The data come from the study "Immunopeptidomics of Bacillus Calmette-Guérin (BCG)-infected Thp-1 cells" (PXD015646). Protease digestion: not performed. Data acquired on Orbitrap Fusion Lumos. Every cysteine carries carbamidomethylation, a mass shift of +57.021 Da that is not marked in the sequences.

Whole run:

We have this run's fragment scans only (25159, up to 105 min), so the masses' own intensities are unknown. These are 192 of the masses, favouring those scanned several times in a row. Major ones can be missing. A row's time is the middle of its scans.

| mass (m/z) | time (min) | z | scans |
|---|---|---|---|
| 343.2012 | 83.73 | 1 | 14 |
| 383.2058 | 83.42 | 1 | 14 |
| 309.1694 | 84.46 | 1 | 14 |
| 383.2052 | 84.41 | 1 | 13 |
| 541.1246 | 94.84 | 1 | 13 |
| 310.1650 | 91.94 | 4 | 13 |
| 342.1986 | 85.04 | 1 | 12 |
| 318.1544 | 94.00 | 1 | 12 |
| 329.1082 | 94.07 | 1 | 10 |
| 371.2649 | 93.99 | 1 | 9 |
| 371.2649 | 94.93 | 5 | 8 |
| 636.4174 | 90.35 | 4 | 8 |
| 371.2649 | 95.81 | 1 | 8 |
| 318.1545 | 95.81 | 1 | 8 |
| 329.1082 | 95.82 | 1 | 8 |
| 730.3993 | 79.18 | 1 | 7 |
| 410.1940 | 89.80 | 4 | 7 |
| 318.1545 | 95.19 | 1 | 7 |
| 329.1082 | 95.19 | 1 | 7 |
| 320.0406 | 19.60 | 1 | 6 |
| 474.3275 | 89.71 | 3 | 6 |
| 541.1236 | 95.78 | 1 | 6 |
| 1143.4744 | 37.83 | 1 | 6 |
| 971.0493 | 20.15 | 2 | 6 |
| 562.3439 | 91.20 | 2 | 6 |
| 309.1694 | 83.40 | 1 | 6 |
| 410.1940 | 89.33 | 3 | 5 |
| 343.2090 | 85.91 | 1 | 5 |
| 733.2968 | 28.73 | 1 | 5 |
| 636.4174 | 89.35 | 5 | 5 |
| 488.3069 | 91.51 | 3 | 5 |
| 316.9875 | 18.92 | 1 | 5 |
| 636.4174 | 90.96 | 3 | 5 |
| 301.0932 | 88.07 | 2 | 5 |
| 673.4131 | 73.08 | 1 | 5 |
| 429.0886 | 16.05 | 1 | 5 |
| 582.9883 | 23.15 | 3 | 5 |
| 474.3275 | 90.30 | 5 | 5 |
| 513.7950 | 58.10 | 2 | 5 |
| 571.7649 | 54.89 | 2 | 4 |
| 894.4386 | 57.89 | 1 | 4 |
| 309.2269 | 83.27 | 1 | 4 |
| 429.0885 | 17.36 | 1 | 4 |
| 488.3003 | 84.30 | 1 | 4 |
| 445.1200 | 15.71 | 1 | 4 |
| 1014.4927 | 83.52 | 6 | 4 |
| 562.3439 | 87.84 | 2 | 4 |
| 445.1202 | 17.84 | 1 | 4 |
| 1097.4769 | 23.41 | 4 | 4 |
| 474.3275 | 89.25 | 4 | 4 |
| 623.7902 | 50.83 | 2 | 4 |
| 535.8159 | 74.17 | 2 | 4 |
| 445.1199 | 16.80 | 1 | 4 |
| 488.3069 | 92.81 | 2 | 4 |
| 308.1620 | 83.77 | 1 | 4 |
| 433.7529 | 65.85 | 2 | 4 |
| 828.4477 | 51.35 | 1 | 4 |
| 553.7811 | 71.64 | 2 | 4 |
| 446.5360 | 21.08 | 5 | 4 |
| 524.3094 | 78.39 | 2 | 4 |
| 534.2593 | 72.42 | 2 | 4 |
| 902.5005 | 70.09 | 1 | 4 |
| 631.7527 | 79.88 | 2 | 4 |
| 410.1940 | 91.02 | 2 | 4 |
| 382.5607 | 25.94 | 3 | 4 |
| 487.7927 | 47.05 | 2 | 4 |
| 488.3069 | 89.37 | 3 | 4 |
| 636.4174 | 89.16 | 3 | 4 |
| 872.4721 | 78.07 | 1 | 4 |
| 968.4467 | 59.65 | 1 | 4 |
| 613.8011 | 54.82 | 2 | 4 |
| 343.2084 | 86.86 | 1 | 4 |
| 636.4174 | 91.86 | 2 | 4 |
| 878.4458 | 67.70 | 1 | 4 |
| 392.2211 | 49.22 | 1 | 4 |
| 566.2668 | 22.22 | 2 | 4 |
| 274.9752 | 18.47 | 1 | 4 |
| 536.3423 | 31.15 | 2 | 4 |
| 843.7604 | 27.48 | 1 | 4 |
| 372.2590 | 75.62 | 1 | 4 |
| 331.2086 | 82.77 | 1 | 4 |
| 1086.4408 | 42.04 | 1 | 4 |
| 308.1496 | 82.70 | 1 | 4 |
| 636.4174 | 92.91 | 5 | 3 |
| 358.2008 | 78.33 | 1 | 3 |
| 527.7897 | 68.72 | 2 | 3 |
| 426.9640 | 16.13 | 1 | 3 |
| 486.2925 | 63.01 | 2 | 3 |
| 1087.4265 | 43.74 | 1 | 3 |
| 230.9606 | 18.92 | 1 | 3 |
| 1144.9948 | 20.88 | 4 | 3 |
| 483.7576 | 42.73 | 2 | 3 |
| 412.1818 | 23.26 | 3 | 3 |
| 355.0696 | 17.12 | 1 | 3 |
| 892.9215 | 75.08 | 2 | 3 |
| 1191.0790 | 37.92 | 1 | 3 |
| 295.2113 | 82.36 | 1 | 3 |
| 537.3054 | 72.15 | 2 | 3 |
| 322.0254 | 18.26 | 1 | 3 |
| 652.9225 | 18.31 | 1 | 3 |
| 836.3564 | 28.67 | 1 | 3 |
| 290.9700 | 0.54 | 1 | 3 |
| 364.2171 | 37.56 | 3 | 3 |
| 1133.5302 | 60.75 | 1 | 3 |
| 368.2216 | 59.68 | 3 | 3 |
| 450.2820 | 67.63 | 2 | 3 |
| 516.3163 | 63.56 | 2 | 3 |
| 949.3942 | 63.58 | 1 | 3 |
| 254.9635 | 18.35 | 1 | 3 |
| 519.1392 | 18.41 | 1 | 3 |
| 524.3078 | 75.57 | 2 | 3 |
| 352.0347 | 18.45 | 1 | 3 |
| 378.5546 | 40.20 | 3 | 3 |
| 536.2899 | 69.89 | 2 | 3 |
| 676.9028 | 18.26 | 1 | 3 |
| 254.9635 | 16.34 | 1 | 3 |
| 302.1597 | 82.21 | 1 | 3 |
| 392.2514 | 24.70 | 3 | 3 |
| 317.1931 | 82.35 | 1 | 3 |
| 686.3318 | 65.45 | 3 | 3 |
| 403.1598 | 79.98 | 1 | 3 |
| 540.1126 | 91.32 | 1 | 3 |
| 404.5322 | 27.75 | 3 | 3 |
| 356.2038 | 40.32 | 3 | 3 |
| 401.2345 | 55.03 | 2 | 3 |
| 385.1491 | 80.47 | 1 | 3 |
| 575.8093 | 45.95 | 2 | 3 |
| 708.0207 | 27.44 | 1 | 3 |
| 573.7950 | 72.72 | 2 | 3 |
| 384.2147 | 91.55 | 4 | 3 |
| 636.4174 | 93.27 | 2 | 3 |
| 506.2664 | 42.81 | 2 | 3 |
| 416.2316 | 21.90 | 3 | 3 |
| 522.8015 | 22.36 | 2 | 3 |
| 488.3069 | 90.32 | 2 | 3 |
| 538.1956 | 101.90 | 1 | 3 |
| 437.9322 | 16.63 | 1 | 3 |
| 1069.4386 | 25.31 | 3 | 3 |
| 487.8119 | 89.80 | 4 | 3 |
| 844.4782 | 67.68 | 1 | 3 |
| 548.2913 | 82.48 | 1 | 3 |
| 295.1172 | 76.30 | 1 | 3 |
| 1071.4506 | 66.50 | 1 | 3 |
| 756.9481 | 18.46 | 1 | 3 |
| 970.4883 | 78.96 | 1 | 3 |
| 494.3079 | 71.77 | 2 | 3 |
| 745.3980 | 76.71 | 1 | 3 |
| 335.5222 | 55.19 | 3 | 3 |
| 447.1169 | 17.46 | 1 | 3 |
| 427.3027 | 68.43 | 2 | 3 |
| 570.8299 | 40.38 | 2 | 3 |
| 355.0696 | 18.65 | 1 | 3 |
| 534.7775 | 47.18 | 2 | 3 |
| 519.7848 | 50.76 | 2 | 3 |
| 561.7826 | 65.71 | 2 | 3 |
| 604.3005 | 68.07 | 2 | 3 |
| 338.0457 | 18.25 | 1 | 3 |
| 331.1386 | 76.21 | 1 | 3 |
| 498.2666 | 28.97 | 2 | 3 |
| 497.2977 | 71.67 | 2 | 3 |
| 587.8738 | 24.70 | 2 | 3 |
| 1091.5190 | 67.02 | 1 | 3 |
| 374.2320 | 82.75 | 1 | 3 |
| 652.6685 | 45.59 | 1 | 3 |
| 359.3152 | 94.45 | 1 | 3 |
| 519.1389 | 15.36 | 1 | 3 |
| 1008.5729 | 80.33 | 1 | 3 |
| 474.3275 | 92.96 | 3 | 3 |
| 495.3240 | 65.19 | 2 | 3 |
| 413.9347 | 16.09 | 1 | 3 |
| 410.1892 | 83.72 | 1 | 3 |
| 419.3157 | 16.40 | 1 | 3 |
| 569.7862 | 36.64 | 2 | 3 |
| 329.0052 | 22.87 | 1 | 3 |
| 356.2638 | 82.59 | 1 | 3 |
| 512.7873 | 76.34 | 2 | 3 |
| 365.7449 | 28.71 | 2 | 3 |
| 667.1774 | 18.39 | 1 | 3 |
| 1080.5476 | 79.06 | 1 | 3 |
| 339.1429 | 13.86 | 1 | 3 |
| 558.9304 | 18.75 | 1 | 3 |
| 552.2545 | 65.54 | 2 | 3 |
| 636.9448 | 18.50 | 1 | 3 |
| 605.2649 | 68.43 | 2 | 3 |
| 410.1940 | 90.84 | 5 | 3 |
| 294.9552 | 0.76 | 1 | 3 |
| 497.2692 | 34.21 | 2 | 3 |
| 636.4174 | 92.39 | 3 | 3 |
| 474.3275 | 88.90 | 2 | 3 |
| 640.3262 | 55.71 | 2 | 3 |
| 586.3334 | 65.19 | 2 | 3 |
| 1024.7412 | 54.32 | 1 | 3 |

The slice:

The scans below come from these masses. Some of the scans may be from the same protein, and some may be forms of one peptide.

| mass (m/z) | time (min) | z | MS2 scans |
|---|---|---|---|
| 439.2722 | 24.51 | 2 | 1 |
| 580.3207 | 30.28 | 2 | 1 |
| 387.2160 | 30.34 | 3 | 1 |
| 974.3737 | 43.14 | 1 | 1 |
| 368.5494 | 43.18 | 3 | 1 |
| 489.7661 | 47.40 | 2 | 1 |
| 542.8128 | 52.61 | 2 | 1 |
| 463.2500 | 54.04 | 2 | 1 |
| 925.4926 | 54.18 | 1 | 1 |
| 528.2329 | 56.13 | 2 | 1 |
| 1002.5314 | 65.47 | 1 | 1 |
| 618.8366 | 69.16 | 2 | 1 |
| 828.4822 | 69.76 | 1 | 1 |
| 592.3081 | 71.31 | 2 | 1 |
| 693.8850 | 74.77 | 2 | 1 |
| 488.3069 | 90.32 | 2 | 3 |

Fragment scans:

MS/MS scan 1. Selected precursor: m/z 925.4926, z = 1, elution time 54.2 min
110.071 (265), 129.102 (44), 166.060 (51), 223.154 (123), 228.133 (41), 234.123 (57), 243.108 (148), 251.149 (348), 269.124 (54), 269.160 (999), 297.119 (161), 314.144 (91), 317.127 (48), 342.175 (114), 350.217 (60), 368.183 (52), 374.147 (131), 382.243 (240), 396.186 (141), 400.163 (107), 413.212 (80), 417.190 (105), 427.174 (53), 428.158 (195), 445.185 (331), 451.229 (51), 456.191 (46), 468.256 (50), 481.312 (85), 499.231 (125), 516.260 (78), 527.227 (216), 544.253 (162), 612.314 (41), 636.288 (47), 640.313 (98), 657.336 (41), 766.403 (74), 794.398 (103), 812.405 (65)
Annotated peaks:
mz,ion
269.160,y2
382.243,y3
481.312,y4
317.127,b3
374.147,b4
445.185,b5
544.253,b6
657.336,b7
794.398,b8
251.149,y2-H2O
427.174,b5-H2O
428.158,b5-NH3
527.227,b6-NH3
640.313,b7-NH3
417.190,a5
516.260,a6
766.403,a8
228.133,internal GAV
243.108,internal ANG
314.144,internal ANGA
342.175,internal NGAV
350.217,internal VIH
110.071,imm. H
Likeliest peptide: MANGAVIHL
Confidence: 0.99

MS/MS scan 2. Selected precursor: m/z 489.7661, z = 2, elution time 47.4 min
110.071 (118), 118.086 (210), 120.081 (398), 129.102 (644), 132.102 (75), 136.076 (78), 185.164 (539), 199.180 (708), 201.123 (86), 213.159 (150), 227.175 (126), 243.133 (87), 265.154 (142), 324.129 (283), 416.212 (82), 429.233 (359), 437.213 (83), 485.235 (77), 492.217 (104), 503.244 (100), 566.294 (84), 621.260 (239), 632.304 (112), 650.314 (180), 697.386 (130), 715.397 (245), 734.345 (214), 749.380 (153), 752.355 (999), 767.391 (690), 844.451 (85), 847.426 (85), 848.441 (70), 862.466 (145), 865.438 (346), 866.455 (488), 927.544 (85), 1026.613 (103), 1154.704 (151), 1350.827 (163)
Annotated peaks:
mz,ion
132.102,y1
429.233,y4
566.294,y5
752.355,y7
865.438,y8
227.175,b2
847.426,b8
243.133,y2-H2O
734.345,y7-H2O
199.180,a2
324.129,internal ADH
437.213,internal IADH
110.071,imm. H
Likeliest peptide: IIADHPAEL
Confidence: 0.99

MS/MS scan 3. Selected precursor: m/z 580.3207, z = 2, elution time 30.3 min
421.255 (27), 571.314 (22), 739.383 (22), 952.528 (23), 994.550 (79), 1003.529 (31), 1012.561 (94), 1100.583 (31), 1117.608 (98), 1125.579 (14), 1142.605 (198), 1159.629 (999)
Annotated peaks:
mz,ion
421.255,y3
1003.529,y8
739.383,b6
994.550,b8
571.314,prec-H2O++
1159.629,prec
Likeliest peptide: RPREAEVRF
Confidence: 0.90

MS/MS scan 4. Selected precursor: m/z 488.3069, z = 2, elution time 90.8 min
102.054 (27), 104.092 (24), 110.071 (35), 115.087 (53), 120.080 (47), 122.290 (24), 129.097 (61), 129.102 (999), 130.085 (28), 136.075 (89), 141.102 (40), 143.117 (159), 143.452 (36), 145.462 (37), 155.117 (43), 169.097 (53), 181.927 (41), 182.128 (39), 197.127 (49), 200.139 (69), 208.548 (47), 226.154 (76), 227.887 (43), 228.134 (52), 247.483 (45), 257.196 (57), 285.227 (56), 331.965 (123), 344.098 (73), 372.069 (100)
Annotated peaks: no assignments
Likeliest peptide: unknown

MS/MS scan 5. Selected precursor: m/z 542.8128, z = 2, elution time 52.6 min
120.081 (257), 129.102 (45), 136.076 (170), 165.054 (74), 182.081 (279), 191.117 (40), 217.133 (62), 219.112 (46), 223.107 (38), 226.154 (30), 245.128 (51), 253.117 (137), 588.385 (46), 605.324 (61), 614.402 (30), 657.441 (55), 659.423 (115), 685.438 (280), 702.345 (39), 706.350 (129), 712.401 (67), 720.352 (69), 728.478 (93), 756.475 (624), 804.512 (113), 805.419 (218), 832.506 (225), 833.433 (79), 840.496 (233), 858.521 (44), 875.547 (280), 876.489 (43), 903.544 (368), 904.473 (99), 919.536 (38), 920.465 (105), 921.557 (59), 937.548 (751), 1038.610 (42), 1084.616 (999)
Annotated peaks:
mz,ion
182.081,y1
253.117,y2
712.401,y6
840.496,y7
937.548,y8
245.128,b2
614.402,b5
685.438,b6
832.506,b7
903.544,b8
217.133,a2
657.441,a6
804.512,a7
875.547,a8
1084.616,prec
191.117,internal AF-CO
219.112,internal AF
226.154,internal PK
120.081,imm. F
136.076,imm. Y
Likeliest peptide: FPKKLAFAY
Confidence: 0.99

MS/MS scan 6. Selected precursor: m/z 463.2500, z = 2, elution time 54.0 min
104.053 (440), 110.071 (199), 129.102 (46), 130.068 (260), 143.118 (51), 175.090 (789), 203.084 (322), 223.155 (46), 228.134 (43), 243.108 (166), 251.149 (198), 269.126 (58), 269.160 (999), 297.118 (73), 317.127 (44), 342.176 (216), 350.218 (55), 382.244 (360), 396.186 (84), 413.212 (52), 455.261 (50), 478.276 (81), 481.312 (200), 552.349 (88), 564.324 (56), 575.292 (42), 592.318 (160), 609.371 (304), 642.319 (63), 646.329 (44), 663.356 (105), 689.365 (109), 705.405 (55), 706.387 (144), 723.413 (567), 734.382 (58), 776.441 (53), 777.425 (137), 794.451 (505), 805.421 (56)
Same neutral mass as scan 1, at another charge and at about the same time. The peaks in common include scan 1's b3, y2, y3 and y4.
Annotated peaks:
mz,ion
269.160,y2
382.244,y3
481.312,y4
552.349,y5
609.371,y6
723.413,y7
794.451,y8
203.084,b2
317.127,b3
251.149,y2-H2O
706.387,y7-NH3
777.425,y8-NH3
175.090,a2
228.134,internal GAV
243.108,internal ANG
342.176,internal NGAV
350.218,internal VIH
104.053,imm. M
110.071,imm. H
Likeliest peptide: MANGAVIHL
Confidence: 0.99

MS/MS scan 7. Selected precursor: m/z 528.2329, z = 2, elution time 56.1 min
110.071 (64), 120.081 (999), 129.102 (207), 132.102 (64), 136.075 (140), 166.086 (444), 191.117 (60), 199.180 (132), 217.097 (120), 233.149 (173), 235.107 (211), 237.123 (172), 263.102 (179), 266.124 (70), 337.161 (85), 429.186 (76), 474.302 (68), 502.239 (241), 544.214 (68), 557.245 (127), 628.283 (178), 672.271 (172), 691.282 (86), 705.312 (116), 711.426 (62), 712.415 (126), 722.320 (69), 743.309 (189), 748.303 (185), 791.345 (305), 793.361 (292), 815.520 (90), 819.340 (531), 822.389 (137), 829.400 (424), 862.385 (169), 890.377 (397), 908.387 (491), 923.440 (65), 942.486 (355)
Annotated peaks:
mz,ion
166.086,y1
237.123,y2
502.239,y5
793.361,y7
908.387,y8
263.102,b2
691.282,b5
748.303,b6
819.340,b7
890.377,b8
235.107,a2
791.345,a7
862.385,a8
266.124,internal QH
337.161,internal HGAA
429.186,internal YQH
544.214,internal DYQH
110.071,imm. H
120.081,imm. F
136.075,imm. Y
Likeliest peptide: FDYQHGAAF
Confidence: 0.99

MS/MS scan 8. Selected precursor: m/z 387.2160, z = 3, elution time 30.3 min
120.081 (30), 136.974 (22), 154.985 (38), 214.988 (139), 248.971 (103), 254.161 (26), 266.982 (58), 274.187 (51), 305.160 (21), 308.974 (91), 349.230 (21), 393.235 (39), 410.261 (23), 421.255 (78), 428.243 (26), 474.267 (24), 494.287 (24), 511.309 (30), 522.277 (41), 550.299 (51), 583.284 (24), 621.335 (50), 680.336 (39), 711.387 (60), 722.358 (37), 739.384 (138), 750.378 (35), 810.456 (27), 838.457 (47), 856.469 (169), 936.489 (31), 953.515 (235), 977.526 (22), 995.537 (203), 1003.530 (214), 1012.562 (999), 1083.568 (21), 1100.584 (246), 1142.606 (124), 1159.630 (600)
Same neutral mass as scan 3, in a different charge state and at about the same time. Recurring here: scan 3's b6, y3 and y8.
Annotated peaks:
mz,ion
421.255,y3
550.299,y4
621.335,y5
750.378,y6
1003.530,y8
254.161,b2
410.261,b3
739.384,b6
838.457,b7
305.160,y2-NH3
393.235,b3-NH3
522.277,b4-NH3
722.358,b6-NH3
977.526,b8-NH3
711.387,a6
810.456,a7
1159.630,prec
583.284,internal PREAE
120.081,imm. F
Likeliest peptide: RPREAEVRF
Confidence: 0.99

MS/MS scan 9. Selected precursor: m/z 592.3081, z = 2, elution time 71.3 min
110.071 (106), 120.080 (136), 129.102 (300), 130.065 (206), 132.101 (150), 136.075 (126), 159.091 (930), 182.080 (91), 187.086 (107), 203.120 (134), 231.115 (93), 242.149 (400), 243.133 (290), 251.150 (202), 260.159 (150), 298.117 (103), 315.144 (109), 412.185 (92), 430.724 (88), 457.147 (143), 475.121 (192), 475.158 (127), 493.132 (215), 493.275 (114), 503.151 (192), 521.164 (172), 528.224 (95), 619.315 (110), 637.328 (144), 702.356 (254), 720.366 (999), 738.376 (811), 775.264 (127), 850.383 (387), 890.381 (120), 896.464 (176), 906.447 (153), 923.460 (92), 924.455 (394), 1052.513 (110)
Annotated peaks:
mz,ion
132.101,y1
260.159,y2
251.150,b2
493.275,b4
637.328,b6
738.376,b7
924.455,b8
1052.513,b9
242.149,y2-H2O
243.133,y2-NH3
619.315,b6-H2O
720.366,b7-H2O
906.447,b8-H2O
896.464,a8
315.144,internal WQ
110.071,imm. H
159.091,imm. W
Likeliest peptide: HLLEGSTWQL
Confidence: 0.99

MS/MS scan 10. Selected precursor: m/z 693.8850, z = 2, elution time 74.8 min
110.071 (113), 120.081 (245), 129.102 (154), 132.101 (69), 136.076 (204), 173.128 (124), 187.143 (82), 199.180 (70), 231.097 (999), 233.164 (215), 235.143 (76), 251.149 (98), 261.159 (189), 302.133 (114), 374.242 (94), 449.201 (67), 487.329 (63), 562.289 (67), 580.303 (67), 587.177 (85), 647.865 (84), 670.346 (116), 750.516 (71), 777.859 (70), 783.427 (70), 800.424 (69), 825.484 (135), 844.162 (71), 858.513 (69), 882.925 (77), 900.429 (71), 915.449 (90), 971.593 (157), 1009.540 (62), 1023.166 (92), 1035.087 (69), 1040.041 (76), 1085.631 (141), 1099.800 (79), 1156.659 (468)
Annotated peaks:
mz,ion
231.097,y2
302.133,y3
900.429,y9
261.159,b2
374.242,b3
487.329,b4
858.513,b8
971.593,b9
1085.631,b10
1156.659,b11
233.164,a2
120.081,imm. F
Likeliest peptide: FLLLKGADINAPD
Confidence: 0.99

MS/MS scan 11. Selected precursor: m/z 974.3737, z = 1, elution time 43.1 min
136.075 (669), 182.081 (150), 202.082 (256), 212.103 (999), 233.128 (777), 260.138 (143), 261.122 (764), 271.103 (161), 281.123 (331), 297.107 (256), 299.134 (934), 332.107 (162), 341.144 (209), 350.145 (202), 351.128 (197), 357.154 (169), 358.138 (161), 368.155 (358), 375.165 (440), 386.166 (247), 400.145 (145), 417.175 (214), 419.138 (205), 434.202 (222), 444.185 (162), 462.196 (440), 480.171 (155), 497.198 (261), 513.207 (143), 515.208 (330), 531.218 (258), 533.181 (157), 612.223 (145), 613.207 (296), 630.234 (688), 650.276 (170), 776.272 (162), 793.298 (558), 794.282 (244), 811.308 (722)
Annotated peaks:
mz,ion
182.081,y1
297.107,y2
811.308,y7
261.122,b2
375.165,b3
462.196,b4
793.298,b7
794.282,y7-NH3
444.185,b4-H2O
531.218,b5-H2O
776.272,b7-NH3
233.128,a2
434.202,a4
202.082,internal NS
212.103,internal PN
281.123,internal PNS-H2O
299.134,internal PNS
332.107,internal SED
386.166,internal PNSS
419.138,internal SSED
515.208,internal PNSSE
630.234,internal PNSSED
136.075,imm. Y
Likeliest peptide: YPNSSEDY
Confidence: 0.99

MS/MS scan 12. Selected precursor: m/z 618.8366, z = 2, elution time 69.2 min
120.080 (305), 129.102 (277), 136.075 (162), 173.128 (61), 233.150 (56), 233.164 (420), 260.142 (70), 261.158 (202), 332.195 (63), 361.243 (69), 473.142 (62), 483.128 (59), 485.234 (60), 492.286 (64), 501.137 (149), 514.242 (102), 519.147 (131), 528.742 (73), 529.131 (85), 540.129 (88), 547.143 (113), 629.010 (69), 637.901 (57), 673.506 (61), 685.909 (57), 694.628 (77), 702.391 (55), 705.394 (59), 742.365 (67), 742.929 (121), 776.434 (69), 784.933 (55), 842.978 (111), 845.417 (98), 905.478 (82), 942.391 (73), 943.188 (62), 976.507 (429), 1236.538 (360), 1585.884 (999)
Annotated peaks:
mz,ion
233.150,y2
361.243,y3
492.286,y4
705.394,y6
776.434,y7
905.478,y8
976.507,y9
261.158,b2
332.195,b3
233.164,a2
120.080,imm. F
Likeliest peptide: FLAEANVMKTL
Confidence: 0.99

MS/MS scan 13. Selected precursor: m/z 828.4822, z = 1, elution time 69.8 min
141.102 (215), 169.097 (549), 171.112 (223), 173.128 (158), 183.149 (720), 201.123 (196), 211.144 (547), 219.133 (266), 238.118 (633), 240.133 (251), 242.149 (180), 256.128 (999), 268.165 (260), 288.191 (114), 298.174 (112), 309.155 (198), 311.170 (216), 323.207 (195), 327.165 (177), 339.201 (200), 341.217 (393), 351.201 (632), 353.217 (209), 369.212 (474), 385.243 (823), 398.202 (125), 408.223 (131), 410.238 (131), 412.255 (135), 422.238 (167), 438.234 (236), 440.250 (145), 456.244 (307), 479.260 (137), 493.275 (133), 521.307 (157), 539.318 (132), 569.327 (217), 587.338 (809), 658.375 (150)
Annotated peaks:
mz,ion
219.133,y2
587.338,y6
658.375,y7
171.112,b2
242.149,b3
339.201,b4
410.238,b5
201.123,y2-H2O
569.327,y6-H2O
479.260,b6-H2O
Likeliest peptide: VAAPASLSL
Confidence: 0.90

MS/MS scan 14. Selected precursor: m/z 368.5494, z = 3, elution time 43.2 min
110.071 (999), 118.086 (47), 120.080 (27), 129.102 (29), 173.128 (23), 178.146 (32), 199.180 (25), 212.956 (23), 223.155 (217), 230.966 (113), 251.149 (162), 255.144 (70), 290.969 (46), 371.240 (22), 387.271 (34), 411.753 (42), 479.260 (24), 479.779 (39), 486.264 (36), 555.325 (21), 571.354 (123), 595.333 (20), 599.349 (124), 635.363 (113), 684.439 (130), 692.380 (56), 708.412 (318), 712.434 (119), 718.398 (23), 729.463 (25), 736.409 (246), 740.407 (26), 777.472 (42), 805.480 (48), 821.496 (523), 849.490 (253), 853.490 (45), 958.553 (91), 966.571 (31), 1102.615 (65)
Annotated peaks:
mz,ion
118.086,y1
853.490,y7
966.571,y8
251.149,b2
486.264,y4-H2O
599.349,y5-H2O
736.409,y6-H2O
223.155,a2
110.071,imm. H
Likeliest peptide: HLVHLRETV
Confidence: 0.90

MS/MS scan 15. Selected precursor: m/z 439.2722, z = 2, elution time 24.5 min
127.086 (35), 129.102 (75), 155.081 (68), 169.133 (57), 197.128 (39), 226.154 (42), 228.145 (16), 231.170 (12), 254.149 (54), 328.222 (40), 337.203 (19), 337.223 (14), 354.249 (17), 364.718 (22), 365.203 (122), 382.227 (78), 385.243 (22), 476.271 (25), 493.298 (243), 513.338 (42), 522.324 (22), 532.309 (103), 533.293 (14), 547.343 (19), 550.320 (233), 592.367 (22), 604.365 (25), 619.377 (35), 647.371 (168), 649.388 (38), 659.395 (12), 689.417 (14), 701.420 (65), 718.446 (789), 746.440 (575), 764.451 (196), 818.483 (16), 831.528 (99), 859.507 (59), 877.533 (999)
Annotated peaks:
mz,ion
231.170,y2
328.222,y3
385.243,y4
513.338,y5
228.145,b2
365.203,b3
493.298,b4
550.320,b5
647.371,b6
746.440,b7
476.271,b4-NH3
532.309,b5-H2O
533.293,b5-NH3
364.718,b7-H2O++
522.324,a5
619.377,a6
718.446,a7
877.533,prec
254.149,internal GPV
Likeliest peptide: RAHKGPVL
Confidence: 0.99

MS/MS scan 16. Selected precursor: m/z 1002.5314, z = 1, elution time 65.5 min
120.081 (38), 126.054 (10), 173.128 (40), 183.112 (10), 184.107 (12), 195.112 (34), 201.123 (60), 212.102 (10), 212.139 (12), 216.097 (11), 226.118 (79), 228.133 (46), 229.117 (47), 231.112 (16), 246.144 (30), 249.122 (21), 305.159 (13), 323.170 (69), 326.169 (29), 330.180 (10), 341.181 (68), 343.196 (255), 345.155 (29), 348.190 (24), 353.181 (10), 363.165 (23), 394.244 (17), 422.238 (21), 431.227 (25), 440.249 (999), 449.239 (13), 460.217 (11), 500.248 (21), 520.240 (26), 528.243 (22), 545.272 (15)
Annotated peaks:
mz,ion
246.144,y2
343.196,y3
440.249,y4
201.123,b2
348.190,b3
449.239,b4
228.133,y2-H2O
422.238,y4-H2O
431.227,b4-H2O
545.272,b5-H2O
173.128,a2
184.107,internal NP-CO
195.112,internal PP
212.102,internal NP
216.097,internal TN
226.118,internal PQ
231.112,internal FT-H2O
249.122,internal FT
323.170,internal PPQ
345.155,internal FTN-H2O
363.165,internal FTN
460.217,internal FTNP
120.081,imm. F
Likeliest peptide: TVFTNPPQV
Confidence: 0.90

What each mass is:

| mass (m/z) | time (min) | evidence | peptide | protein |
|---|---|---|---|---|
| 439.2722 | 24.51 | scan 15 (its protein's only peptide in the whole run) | RAHKGPVL | STRN (rests on one peptide) |
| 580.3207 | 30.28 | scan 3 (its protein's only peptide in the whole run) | RPREAEVRF | OS9 (rests on one peptide) |
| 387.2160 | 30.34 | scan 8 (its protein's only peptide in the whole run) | RPREAEVRF | OS9 (rests on one peptide) |
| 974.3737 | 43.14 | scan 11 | YPNSSEDY | DDX5 (or a close relative) |
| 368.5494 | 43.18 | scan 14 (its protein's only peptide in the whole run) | HLVHLRETV | PPE family protein (A0ABD4Q4Q5) (rests on one peptide) |
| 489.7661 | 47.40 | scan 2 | IIADHPAEL | RUNX2 |
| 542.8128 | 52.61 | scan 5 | FPKKLAFAY | SEC22B |
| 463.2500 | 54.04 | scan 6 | MANGAVIHL | SF3A1 |
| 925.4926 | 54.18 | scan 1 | MANGAVIHL | SF3A1 |
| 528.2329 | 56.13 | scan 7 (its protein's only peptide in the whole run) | FDYQHGAAF | PNISR (rests on one peptide) |
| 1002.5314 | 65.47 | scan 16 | TVFTNPPQV | RUNX2 (or a close relative) |
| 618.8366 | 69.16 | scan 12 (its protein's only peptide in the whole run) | FLAEANVMKTL | HCK (rests on one peptide) |
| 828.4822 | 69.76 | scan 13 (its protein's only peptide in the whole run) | VAAPASLSL | SPART (rests on one peptide) |
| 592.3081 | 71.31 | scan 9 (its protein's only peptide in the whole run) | HLLEGSTWQL | HIVEP3 (rests on one peptide) |
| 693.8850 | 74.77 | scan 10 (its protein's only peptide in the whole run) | FLLLKGADINAPD | MTPN (rests on one peptide) |
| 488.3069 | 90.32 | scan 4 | unlabelled | - |

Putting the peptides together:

- Scans 2 and 16: 2 peptides of Runt-related transcription factor 2 (RUNX2, Q13950, Homo sapiens). These scans cover residues 105-113 and 202-210 of its 521 residues. 1 of the peptides could also come from a close relative.